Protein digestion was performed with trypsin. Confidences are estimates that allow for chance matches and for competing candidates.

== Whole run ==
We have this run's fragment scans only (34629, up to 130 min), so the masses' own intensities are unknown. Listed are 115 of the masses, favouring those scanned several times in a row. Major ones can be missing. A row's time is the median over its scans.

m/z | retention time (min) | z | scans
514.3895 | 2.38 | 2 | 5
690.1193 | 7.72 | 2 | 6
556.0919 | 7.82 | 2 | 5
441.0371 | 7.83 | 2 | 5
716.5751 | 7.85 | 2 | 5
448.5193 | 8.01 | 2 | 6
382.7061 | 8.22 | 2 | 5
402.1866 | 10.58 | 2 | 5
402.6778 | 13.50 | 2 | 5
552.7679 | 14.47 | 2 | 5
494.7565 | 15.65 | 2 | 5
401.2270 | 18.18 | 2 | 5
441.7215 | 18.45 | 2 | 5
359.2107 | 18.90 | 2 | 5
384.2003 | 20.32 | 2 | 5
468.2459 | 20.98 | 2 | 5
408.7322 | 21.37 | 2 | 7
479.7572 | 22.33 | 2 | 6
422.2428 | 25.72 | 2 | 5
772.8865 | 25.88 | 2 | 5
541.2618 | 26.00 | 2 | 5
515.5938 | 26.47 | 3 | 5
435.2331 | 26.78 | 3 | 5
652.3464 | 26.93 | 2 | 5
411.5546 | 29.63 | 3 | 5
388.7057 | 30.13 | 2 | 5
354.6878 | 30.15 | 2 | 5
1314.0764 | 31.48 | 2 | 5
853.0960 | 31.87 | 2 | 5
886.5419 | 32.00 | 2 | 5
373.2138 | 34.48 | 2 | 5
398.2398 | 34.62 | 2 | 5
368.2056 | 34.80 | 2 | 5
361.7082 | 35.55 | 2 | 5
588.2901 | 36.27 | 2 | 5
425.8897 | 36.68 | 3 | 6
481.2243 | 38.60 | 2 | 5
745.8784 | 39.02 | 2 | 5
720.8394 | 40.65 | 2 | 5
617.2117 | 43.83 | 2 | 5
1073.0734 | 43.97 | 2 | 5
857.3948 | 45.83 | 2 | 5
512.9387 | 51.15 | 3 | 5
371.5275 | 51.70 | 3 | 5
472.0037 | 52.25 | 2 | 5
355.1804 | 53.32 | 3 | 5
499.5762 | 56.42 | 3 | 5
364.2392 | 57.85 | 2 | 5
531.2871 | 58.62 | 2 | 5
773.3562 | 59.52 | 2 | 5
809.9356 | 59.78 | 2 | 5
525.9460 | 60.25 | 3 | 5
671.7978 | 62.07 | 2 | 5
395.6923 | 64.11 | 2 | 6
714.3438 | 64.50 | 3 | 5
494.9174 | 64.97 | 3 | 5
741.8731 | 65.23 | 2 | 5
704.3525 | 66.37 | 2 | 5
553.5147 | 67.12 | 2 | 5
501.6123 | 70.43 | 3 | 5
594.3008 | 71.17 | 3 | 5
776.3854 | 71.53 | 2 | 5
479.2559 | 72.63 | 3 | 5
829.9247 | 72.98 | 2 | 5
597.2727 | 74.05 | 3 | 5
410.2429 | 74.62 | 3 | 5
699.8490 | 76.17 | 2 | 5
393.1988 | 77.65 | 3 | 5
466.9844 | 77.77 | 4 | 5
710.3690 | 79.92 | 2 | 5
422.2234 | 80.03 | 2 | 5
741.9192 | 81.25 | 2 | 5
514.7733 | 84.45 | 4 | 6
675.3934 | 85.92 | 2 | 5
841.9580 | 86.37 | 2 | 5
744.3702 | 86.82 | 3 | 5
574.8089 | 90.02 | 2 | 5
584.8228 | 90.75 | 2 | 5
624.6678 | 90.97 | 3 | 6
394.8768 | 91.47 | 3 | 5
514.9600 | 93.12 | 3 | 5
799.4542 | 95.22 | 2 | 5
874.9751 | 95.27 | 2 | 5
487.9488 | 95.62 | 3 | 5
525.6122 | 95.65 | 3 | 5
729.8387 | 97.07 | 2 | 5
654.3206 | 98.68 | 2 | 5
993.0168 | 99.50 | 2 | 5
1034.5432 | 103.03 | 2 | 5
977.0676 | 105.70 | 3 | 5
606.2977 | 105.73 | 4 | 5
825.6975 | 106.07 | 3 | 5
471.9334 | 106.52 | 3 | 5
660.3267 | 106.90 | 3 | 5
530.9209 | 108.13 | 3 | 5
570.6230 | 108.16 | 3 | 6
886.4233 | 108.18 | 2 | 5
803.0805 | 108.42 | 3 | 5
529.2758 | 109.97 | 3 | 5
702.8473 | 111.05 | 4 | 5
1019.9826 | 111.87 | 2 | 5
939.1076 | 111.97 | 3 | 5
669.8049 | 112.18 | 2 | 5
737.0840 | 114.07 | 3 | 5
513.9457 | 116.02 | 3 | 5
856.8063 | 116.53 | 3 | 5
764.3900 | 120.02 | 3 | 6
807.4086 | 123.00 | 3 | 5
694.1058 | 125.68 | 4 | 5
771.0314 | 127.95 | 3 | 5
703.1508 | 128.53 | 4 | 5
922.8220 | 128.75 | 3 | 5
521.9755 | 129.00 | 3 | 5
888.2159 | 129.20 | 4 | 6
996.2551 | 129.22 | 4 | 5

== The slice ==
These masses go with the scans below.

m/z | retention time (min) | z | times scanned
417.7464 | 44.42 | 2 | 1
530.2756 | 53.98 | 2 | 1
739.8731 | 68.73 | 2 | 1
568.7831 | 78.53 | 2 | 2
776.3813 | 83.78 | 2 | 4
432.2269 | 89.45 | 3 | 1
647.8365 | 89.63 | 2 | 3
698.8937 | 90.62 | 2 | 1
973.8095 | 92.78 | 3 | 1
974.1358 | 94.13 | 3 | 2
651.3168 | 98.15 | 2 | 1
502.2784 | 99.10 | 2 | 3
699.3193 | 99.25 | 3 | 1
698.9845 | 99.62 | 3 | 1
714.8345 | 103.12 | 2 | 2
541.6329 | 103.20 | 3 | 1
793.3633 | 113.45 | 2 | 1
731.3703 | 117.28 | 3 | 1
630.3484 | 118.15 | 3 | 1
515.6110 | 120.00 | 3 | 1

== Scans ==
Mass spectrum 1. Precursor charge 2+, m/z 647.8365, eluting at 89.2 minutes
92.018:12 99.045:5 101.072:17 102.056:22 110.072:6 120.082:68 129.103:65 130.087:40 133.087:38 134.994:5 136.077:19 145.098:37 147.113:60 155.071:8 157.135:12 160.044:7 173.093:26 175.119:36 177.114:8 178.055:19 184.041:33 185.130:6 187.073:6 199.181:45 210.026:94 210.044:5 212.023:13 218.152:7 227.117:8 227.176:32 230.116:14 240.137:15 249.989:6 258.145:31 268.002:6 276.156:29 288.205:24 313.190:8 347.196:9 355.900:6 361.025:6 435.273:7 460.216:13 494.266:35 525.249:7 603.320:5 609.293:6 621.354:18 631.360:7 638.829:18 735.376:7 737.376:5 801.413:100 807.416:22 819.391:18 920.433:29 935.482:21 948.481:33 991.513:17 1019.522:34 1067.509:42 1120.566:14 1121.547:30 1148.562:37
Matches:
  SRTDLLDFAEK (prob. 0.99)
Ion assignments:
147.113  y1
276.156  y2
347.196  y3
494.266  y4
609.293  y5
460.216  b4
801.413  b7
948.481  b8
1019.522  b9
1148.562  b10
129.103  y1-H2O
130.087  y1-NH3
258.145  y2-H2O
227.117  b2-NH3
1120.566  a10
638.829  p-H2O²⁺
102.056  Imm-E
120.082  Imm-F

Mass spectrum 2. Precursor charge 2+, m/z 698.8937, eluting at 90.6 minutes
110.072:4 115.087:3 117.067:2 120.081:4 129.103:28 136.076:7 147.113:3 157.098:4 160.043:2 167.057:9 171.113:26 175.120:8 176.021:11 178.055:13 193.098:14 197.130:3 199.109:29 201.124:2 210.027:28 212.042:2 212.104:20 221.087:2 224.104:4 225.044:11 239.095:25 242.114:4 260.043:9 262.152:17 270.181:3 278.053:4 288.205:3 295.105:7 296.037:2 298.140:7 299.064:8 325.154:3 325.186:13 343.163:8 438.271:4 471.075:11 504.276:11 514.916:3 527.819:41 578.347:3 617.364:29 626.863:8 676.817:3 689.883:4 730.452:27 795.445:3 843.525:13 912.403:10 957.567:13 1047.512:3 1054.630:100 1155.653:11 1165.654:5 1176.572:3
Matches:
  GSPTPNLIILESR (prob. 0.99)
Ion assignments:
175.120  y1
262.152  y2
504.276  y4
617.364  y5
730.452  y6
843.525  y7
957.567  y8
1054.630  y9
527.819  y9²⁺
1155.653  y10
578.347  y10²⁺
626.863  y11²⁺
242.114  b3
343.163  b4
224.104  b3-H2O
325.154  b4-H2O
117.067  a2
689.883  p-H2O²⁺
171.113  int. PT-CO
199.109  int. PT
212.104  int. PN
325.186  int. PNL
438.271  int. PNLI

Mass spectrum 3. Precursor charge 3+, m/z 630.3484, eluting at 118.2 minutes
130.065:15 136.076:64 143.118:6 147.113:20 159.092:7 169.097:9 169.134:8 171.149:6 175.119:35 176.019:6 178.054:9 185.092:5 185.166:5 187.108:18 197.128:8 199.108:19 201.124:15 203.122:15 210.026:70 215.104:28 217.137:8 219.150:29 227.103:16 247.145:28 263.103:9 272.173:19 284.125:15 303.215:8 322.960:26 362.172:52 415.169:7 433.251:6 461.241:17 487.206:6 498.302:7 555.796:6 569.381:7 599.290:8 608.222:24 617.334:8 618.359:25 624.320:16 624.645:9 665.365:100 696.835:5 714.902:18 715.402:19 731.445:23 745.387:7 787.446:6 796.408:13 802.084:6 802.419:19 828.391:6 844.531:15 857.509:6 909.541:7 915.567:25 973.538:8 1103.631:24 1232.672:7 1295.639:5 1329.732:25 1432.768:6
Matches:
  VDFVVPEGMALISIDRK (prob. 0.90)
Ion assignments:
147.113  y1
303.215  y2
618.359  y5
731.445  y6
844.531  y7
915.567  y8
1103.631  y10
1232.672  y11
1329.732  y12
665.365  y12²⁺
714.902  y13²⁺
215.104  b2
362.172  b3
461.241  b4
187.108  a2
284.125  int. PEG
415.169  int. PEGM
599.290  int. PEGMAL
715.402  y13²⁺ M+1

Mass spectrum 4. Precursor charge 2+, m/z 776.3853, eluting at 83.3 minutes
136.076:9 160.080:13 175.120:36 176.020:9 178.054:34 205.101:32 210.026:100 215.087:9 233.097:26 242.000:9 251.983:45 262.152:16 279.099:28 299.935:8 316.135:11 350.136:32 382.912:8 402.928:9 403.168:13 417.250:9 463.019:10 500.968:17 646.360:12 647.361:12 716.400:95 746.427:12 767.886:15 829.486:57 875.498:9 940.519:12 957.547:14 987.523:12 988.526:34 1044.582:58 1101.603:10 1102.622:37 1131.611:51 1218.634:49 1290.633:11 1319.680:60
Matches:
  MTTSSSQLGELIER (prob. 0.99)
Ion assignments:
175.120  y1
417.250  y3
716.400  y6
829.486  y7
957.547  y8
1044.582  y9
1131.611  y10
1218.634  y11
1319.680  y12
233.097  b2
940.519  y8-NH3
215.087  b2-H2O
316.135  b3-H2O
403.168  b4-H2O
205.101  a2
767.886  p-NH3²⁺

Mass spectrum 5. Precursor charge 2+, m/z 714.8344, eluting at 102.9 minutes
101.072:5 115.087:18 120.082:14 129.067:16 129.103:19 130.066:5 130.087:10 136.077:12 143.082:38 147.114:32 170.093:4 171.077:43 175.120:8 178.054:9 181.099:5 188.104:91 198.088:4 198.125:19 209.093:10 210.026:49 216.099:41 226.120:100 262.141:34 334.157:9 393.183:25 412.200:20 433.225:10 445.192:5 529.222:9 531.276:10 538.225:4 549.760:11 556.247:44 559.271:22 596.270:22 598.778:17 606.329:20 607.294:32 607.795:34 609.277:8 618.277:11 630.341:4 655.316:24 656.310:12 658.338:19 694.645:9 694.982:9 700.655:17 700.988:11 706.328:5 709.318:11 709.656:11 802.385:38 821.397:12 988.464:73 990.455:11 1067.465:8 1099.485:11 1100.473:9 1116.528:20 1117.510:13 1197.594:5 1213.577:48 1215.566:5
Matches:
  NTPQWFVYMDK (prob. 0.99)
Ion assignments:
147.114  y1
262.141  y2
393.183  y3
556.247  y4
655.316  y5
802.385  y6
988.464  y7
1116.528  y8
1213.577  y9
607.294  y9²⁺
216.099  b2
129.103  y1-H2O
130.087  y1-NH3
549.760  y8-H2O²⁺
598.778  y9-NH3²⁺
198.088  b2-H2O
609.277  b5-H2O
188.104  a2
706.328  p-NH3²⁺
198.125  int. PQ-CO
226.120  int. PQ
334.157  int. WF
412.200  int. PQW
433.225  int. WFV
559.271  int. PQWF
658.338  int. PQWFV
821.397  int. PQWFVY
101.072  Imm-Q
120.082  Imm-F
136.077  Imm-Y
607.795  y9²⁺ M+1

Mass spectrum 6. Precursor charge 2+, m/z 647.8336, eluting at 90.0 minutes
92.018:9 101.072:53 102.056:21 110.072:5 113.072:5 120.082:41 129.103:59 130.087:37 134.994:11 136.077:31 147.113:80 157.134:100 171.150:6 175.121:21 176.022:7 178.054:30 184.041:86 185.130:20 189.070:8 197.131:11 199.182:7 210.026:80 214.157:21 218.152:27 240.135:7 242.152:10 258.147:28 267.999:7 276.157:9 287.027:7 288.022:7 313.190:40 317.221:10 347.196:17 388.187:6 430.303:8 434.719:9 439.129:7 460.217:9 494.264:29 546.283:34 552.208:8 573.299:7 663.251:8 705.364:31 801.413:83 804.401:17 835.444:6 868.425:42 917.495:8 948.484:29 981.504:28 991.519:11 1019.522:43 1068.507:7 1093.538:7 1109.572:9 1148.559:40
Same precursor as scan 1. Recurring here: that scan's b7, b8, b9, b10, y1, y2, y3 and y4.
Matches:
  SRTDLLDFAEK (prob. 0.99)
Ion assignments:
147.113  y1
276.157  y2
347.196  y3
494.264  y4
460.217  b4
573.299  b5
801.413  b7
948.484  b8
1019.522  b9
1148.559  b10
129.103  y1-H2O
130.087  y1-NH3
258.147  y2-H2O
991.519  a9
102.056  Imm-E
120.082  Imm-F
Likely also present: AIQLYC(cam)DLVAK/2 at m/z 647.35, with b2 185.130, y2 218.152, b3 313.190, y3 317.221, y4 430.303, y6 705.364, y7 868.425, y9 1109.572

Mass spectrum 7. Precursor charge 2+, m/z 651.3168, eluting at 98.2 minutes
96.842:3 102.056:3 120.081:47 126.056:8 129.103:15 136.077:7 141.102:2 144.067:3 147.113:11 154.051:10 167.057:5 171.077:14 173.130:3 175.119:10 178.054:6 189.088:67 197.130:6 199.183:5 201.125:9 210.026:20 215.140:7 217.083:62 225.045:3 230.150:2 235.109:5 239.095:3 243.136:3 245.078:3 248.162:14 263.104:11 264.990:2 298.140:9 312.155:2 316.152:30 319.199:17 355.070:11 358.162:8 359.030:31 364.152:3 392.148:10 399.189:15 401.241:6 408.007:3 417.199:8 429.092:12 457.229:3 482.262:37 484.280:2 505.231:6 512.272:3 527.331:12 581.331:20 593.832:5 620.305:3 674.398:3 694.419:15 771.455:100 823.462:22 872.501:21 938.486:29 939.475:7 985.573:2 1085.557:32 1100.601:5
Matches:
  SEFDELVYATK (prob. 0.99)
Ion assignments:
147.113  y1
248.162  y2
319.199  y3
482.262  y4
581.331  y5
694.419  y6
823.462  y7
938.486  y8
1085.557  y9
217.083  b2
364.152  b3
129.103  y1-H2O
230.150  y2-H2O
189.088  a2
215.140  int. EL-CO
235.109  int. YA
243.136  int. EL
245.078  int. DE
263.104  int. FD
358.162  int. DEL
392.148  int. EFD
457.229  int. DELV
505.231  int. FDEL
102.056  Imm-E
120.081  Imm-F
136.077  Imm-Y

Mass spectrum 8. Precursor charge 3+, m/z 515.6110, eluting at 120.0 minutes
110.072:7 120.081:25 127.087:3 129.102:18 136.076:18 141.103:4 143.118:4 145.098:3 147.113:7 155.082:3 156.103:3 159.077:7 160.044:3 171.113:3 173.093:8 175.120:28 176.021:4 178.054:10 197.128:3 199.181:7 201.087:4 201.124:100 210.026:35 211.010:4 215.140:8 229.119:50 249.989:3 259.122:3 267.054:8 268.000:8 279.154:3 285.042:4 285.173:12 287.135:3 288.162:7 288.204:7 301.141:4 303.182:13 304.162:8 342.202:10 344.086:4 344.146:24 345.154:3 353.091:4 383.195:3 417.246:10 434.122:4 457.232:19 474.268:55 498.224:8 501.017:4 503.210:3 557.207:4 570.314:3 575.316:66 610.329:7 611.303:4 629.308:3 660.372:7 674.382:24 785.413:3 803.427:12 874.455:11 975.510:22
Matches:
  DIDLITAEVTGIER (prob. 0.99)
Ion assignments:
175.120  y1
304.162  y2
417.246  y3
474.268  y4
575.316  y5
288.162  y5²⁺
674.382  y6
803.427  y7
975.510  y9
229.119  b2
344.146  b3
457.232  b4
570.314  b5
287.135  y2-NH3
279.154  y5-H2O²⁺
785.413  y7-H2O
201.124  a2
143.118  int. GI-CO
145.098  int. TA-CO
155.082  int. TA-H2O
159.077  int. TG
171.113  int. GI
173.093  int. TA
197.128  int. IT-H2O
201.087  int. AE
215.140  int. IT
342.202  int. IDL

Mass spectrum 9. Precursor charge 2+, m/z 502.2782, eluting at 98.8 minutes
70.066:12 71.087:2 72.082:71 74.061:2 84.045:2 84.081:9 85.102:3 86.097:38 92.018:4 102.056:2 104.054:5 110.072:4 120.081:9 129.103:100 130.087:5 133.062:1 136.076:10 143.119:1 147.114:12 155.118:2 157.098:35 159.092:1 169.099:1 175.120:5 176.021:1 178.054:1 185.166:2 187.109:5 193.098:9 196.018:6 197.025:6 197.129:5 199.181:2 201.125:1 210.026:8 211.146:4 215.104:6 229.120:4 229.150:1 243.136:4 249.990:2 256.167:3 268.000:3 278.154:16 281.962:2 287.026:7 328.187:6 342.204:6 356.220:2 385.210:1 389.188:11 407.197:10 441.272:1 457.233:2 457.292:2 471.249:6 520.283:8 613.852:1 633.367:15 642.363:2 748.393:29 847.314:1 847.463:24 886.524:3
Matches:
  GVVDLIEMK (prob. 0.99)
Ion assignments:
147.114  y1
278.154  y2
407.197  y3
520.283  y4
633.367  y5
748.393  y6
847.463  y7
157.098  b2
256.167  b3
130.087  y1-NH3
389.188  y3-H2O
129.103  a2
187.109  int. VD-CO
201.125  int. DL-CO
215.104  int. VD
229.120  int. DL
243.136  int. IE
328.187  int. VDL
342.204  int. DLI
356.220  int. LIE
441.272  int. VDLI
471.249  int. DLIE
72.082  Imm-V
84.045  Imm-E-H2O
84.081  Imm-K-NH3
86.097  Imm-L/I
102.056  Imm-E
104.054  Imm-M

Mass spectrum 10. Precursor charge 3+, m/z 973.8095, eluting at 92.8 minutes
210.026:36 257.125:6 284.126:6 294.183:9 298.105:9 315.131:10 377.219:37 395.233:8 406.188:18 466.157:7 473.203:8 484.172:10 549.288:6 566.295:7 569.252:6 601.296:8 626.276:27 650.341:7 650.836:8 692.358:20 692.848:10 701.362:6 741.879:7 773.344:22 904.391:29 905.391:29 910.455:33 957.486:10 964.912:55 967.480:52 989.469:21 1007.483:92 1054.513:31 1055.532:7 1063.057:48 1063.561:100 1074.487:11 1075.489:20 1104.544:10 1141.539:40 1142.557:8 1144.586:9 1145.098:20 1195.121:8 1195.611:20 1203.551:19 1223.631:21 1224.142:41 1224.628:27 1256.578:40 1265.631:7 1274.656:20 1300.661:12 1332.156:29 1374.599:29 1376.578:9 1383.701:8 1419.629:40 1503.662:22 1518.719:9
Matches:
  EISVHPSAGEPPVTVYDSSGPYTDTSVK (prob. 0.90)
Ion assignments:
549.288  y5
650.341  y6
910.455  y8
967.480  y9
1054.513  y10
1141.539  y11
1256.578  y12
1419.629  y13
1518.719  y14
566.295  b5
1007.483  b10
1104.544  b11
601.296  b12²⁺
1300.661  b13
650.836  b13²⁺
701.362  b14²⁺
989.469  b10-H2O
1383.701  b14-H2O
692.358  b14-H2O²⁺
741.879  b15-H2O²⁺
284.126  int. GEP
294.183  int. PPV
395.233  int. PPVT

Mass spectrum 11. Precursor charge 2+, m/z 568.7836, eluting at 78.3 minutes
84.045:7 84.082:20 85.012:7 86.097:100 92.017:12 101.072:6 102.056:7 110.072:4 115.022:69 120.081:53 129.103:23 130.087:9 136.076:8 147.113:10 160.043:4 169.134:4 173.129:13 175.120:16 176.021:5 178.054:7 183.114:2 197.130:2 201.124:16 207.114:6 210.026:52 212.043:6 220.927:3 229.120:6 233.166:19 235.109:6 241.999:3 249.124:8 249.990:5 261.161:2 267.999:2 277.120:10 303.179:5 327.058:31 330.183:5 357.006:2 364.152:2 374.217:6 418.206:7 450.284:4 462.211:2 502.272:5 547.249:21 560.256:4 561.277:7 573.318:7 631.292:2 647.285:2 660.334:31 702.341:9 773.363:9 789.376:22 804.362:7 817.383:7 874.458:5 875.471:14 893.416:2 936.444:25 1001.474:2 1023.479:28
Matches:
  ISFEIEQDR (prob. 0.99)
Ion assignments:
175.120  y1
418.206  y3
547.249  y4
660.334  y5
789.376  y6
936.444  y7
1023.479  y8
201.124  b2
183.114  b2-H2O
330.183  b3-H2O
173.129  a2
207.114  int. SF-CO
235.109  int. SF
249.124  int. FE-CO
277.120  int. FE
364.152  int. SFE
84.045  Imm-E-H2O
86.097  Imm-L/I
101.072  Imm-Q
102.056  Imm-E
120.081  Imm-F
Likely also present: KADNMAAALDEAQAAGR/3 at m/z 568.28, with y3 303.179, y4 374.217, y5 502.272, b5 560.256, b6 631.292, b8 773.363, y8 817.383, b10 1001.474

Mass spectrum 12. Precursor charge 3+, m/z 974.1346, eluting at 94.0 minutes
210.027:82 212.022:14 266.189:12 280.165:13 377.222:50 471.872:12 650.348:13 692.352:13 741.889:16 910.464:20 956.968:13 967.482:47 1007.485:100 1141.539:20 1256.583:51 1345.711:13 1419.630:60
Matches:
  EISVHPSAGEPPVTVYDSSGPYTDTSVK at M+1 (prob. 0.90)
Ion assignments:
650.348  y6
910.464  y8
967.482  y9
1141.539  y11
1256.583  y12
1419.630  y13
956.968  y18²⁺
1007.485  b10
692.352  b14-H2O²⁺
741.889  b15-H2O²⁺

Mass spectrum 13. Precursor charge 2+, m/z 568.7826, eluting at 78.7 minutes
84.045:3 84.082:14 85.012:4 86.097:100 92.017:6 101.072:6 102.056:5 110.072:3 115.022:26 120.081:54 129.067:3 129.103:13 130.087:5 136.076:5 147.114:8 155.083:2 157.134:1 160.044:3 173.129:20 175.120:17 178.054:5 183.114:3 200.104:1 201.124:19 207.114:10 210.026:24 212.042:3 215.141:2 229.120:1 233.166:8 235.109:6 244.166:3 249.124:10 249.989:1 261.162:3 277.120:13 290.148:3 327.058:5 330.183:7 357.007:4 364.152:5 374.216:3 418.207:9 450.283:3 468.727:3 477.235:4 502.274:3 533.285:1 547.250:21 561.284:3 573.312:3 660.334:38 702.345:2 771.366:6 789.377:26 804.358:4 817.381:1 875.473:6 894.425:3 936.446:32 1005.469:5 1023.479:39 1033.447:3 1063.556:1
Same precursor as scan 11 and at about the same time. The peaks in common include that scan's b2, y1, y3, y4, y5, y6, y7 and y8.
Matches:
  ISFEIEQDR (prob. 0.99)
Ion assignments:
175.120  y1
290.148  y2
418.207  y3
547.250  y4
660.334  y5
789.377  y6
936.446  y7
468.727  y7²⁺
1023.479  y8
201.124  b2
477.235  b4
771.366  y6-H2O
1005.469  y8-H2O
183.114  b2-H2O
330.183  b3-H2O
173.129  a2
207.114  int. SF-CO
235.109  int. SF
249.124  int. FE-CO
277.120  int. FE
364.152  int. SFE
84.045  Imm-E-H2O
86.097  Imm-L/I
101.072  Imm-Q
102.056  Imm-E
120.081  Imm-F

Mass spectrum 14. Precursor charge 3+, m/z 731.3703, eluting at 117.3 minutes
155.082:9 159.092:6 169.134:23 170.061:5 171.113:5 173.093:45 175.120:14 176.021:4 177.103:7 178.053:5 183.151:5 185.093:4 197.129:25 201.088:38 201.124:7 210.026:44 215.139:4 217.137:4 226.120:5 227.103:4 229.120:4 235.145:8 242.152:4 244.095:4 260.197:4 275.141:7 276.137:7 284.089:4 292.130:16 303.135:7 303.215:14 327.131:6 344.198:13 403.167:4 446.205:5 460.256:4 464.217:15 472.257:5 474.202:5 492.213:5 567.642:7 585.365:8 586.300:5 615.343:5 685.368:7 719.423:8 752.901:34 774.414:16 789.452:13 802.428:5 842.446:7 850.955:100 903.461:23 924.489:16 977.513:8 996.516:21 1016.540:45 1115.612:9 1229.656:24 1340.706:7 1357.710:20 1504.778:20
Matches:
  AESGFPVFQNVLELENDRK (prob. 0.99)
Ion assignments:
303.215  y2
774.414  y6
903.461  y7
1016.540  y8
1115.612  y9
1229.656  y10
1357.710  y11
1504.778  y12
752.901  y12²⁺
802.428  y13²⁺
850.955  y14²⁺
924.489  y15²⁺
996.516  y17²⁺
201.088  b2
492.213  b5
842.446  y14-NH3²⁺
327.131  b4-H2O
474.202  b5-H2O
173.093  a2
464.217  a5
169.134  int. PV-CO
197.129  int. PV
244.095  int. EN
276.137  int. FQ
292.130  int. SGF
344.198  int. FPV
472.257  int. PVFQ
586.300  int. PVFQN
685.368  int. PVFQNV

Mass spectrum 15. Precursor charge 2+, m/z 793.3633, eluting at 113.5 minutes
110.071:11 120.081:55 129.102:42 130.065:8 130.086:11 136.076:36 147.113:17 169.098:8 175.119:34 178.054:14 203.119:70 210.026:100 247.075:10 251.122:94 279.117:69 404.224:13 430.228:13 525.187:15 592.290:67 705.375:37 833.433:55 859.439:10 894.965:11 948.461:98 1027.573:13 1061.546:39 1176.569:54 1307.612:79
Matches:
  FMMDIDQLGMTQR (prob. 0.99)
Ion assignments:
175.119  y1
404.224  y3
592.290  y5
705.375  y6
833.433  y7
948.461  y8
1061.546  y9
1176.569  y10
1307.612  y11
279.117  b2
525.187  b4
251.122  a2
247.075  int. MD
120.081  Imm-F

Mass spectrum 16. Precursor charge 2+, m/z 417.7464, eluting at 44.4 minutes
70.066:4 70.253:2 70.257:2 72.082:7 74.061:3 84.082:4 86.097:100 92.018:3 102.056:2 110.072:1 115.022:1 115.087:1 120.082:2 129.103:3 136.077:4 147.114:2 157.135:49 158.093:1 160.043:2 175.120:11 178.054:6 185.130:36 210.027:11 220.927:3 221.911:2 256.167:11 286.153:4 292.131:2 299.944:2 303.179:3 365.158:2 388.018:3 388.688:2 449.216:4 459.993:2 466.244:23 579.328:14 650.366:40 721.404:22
Matches:
  LAAIYQR (prob. 0.90)
  LAALYQR (prob. 0.10)
Leucine and isoleucine cannot be told apart here.
Ion assignments under the best match:
175.120  y1
303.179  y2
466.244  y3
579.328  y4
650.366  y5
721.404  y6
185.130  b2
256.167  b3
158.093  y1-NH3
286.153  y2-NH3
449.216  y3-NH3
157.135  a2
292.131  int. YQ
86.097  Imm-L/I
136.077  Imm-Y

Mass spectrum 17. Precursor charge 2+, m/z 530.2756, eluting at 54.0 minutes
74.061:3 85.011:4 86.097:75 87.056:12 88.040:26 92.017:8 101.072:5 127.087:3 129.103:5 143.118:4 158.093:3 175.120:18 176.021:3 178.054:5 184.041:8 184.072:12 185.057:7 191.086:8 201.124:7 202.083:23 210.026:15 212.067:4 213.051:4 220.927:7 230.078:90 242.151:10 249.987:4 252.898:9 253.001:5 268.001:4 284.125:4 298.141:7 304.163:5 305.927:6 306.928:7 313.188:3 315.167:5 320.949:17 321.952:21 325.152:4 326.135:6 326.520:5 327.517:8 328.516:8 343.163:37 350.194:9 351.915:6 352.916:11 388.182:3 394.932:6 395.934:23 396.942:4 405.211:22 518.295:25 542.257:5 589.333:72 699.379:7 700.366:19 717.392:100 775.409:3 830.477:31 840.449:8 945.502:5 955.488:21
Matches:
  NDIQAITER (prob. 0.99)
Ion assignments:
175.120  y1
304.163  y2
405.211  y3
518.295  y4
589.333  y5
717.392  y6
830.477  y7
945.502  y8
230.078  b2
343.163  b3
542.257  b5
158.093  y1-NH3
388.182  y3-NH3
699.379  y6-H2O
700.366  y6-NH3
350.194  y6-H2O²⁺
212.067  b2-H2O
213.051  b2-NH3
325.152  b3-H2O
326.135  b3-NH3
87.056  a1
202.083  a2
315.167  a3
242.151  int. IQ
313.188  int. IQA
74.061  Imm-T
86.097  Imm-L/I
88.040  Imm-D
101.072  Imm-Q

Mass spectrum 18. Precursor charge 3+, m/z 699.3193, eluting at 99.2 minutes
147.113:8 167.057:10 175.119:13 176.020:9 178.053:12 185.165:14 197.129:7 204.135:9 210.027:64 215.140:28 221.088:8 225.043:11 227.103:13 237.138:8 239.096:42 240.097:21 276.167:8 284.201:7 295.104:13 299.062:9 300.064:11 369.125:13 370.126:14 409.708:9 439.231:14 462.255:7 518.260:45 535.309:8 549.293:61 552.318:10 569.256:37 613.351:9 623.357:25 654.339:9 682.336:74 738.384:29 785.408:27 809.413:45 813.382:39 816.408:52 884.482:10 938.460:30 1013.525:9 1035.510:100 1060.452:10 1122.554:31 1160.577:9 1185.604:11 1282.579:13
Matches:
  AHGTMALMC(cam)SPEADALYTR at M+1 (prob. 0.99)
Ion assignments:
175.119  y1
276.167  y2
439.231  y3
552.318  y4
623.357  y5
738.384  y6
809.413  y7
938.460  y8
1035.510  y9
518.260  y9²⁺
1122.554  y10
1282.579  y11
569.256  b6
682.336  b7
813.382  b8
1060.452  b10
654.339  a7
227.103  int. PE

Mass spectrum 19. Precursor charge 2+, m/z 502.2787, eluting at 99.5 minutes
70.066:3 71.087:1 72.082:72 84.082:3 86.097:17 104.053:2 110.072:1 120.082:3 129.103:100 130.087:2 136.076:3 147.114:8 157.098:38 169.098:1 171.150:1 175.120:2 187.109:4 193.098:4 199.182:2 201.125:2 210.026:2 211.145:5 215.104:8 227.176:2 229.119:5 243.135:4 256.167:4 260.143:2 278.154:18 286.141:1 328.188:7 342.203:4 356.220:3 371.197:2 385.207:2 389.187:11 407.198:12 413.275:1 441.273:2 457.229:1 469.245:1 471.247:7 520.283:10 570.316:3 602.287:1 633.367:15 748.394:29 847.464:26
Same precursor as scan 9. Shared peaks include scan 9's b3, y1, y2, y3, y4, y5, y6 and y7.
Matches:
  GVVDLIEMK (prob. 0.99)
Ion assignments:
147.114  y1
278.154  y2
407.198  y3
520.283  y4
633.367  y5
748.394  y6
847.464  y7
157.098  b2
256.167  b3
371.197  b4
130.087  y1-NH3
260.143  y2-H2O
389.187  y3-H2O
129.103  a2
187.109  int. VD-CO
199.182  int. LI-CO
201.125  int. DL-CO
215.104  int. VD
227.176  int. LI
229.119  int. DL
243.135  int. IE
328.188  int. VDL
342.203  int. DLI
356.220  int. LIE
441.273  int. VDLI
471.247  int. DLIE
72.082  Imm-V
84.082  Imm-K-NH3
86.097  Imm-L/I
104.053  Imm-M

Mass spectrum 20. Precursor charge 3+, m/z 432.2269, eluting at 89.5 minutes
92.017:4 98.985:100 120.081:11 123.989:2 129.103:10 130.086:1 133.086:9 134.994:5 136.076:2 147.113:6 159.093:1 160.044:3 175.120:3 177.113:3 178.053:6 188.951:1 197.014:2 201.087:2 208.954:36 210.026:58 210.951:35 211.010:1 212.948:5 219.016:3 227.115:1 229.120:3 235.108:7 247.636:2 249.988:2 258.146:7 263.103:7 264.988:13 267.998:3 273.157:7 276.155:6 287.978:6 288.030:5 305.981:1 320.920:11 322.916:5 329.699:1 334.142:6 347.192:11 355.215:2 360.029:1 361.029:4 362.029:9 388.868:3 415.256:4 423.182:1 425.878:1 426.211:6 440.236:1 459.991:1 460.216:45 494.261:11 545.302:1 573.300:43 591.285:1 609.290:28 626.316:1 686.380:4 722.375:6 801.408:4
Same neutral mass as scan 1, in a different charge state and at about the same time. Recurring here: scan 1's b4, b7, y1, y2, y3, y4 and y5.
Matches:
  SRTDLLDFAEK (prob. 0.99)
Ion assignments:
147.113  y1
276.155  y2
347.192  y3
494.261  y4
247.636  y4²⁺
609.290  y5
722.375  y6
460.216  b4
573.300  b5
686.380  b6
801.408  b7
129.103  y1-H2O
130.086  y1-NH3
258.146  y2-H2O
591.285  y5-H2O
227.115  b2-NH3
545.302  a5
334.142  int. DFA
120.081  Imm-F

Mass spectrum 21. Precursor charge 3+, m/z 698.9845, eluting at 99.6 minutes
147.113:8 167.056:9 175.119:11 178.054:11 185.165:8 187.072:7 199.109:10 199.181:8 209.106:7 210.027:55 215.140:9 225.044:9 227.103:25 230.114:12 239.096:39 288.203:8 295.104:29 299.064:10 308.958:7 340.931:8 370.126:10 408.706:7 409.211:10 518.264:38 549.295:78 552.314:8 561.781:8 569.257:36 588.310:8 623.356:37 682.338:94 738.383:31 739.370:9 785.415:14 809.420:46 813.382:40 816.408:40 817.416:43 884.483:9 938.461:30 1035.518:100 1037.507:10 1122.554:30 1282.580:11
Matches:
  AHGTMALMC(cam)SPEADALYTR (prob. 0.99)
Ion assignments:
175.119  y1
552.314  y4
623.356  y5
738.383  y6
809.420  y7
938.461  y8
1035.518  y9
518.264  y9²⁺
1122.554  y10
561.781  y10²⁺
1282.580  y11
209.106  b2
569.257  b6
682.338  b7
813.382  b8
187.072  int. AD
199.109  int. PE-CO
227.103  int. PE

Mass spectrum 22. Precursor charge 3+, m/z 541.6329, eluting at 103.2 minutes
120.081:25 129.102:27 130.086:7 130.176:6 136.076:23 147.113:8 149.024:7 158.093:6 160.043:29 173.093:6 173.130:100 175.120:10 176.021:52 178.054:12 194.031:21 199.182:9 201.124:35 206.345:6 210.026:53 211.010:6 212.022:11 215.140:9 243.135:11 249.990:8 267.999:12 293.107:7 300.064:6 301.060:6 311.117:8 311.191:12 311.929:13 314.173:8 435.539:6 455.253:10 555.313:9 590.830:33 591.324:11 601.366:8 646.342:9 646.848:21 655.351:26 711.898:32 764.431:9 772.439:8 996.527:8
Matches:
  SLIEALSHGGLANNVK (prob. 0.99)
Ion assignments:
147.113  y1
772.439  y8
455.253  y9²⁺
996.527  y10
555.313  y11²⁺
590.830  y12²⁺
655.351  y13²⁺
711.898  y14²⁺
201.124  b2
129.102  y1-H2O
130.086  y1-NH3
646.342  y13-H2O²⁺
646.848  y13-NH3²⁺
173.130  a2
314.173  int. IEA

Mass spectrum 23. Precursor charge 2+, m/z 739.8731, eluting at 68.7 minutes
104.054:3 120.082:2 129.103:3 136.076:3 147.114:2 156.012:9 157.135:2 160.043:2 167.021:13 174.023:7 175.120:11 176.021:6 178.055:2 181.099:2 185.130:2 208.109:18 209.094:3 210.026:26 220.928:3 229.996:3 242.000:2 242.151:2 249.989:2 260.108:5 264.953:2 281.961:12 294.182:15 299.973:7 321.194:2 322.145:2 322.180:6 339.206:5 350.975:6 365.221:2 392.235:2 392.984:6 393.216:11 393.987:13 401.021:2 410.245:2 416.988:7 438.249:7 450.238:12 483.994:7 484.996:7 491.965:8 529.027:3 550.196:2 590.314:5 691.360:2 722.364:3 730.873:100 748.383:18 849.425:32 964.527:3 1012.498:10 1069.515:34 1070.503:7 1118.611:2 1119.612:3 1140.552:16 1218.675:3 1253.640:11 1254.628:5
Matches:
  QPLAGYTGTC(cam)AALR (prob. 0.99)
Ion assignments:
175.120  y1
590.314  y5
691.360  y6
748.383  y7
849.425  y8
1012.498  y9
1069.515  y10
1140.552  y11
1253.640  y12
339.206  b3
410.245  b4
208.109  b2-H2O
209.094  b2-NH3
321.194  b3-H2O
322.180  b3-NH3
392.235  b4-H2O
393.216  b4-NH3
450.238  b5-NH3
730.873  p-H2O²⁺
157.135  int. LA-CO
185.130  int. LA
242.151  int. LAG
322.145  int. GYT
136.076  Imm-Y

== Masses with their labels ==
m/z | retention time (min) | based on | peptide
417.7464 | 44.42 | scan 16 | LAAIYQR
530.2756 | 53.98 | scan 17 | NDIQAITER
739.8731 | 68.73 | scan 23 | QPLAGYTGTC(cam)AALR
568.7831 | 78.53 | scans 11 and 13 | ISFEIEQDR
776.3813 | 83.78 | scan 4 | MTTSSSQLGELIER
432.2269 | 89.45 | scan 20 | SRTDLLDFAEK
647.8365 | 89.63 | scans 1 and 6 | SRTDLLDFAEK
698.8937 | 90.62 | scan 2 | GSPTPNLIILESR
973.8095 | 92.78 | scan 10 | EISVHPSAGEPPVTVYDSSGPYTDTSVK
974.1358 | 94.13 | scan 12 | EISVHPSAGEPPVTVYDSSGPYTDTSVK at M+1
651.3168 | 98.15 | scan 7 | SEFDELVYATK
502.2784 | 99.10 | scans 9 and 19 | GVVDLIEMK
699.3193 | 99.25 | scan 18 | AHGTMALMC(cam)SPEADALYTR at M+1
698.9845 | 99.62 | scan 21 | AHGTMALMC(cam)SPEADALYTR
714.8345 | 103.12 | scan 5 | NTPQWFVYMDK
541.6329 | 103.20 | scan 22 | SLIEALSHGGLANNVK
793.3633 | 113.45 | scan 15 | FMMDIDQLGMTQR
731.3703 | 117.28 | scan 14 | AESGFPVFQNVLELENDRK
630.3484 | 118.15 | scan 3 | VDFVVPEGMALISIDRK
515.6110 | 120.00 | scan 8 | DIDLITAEVTGIER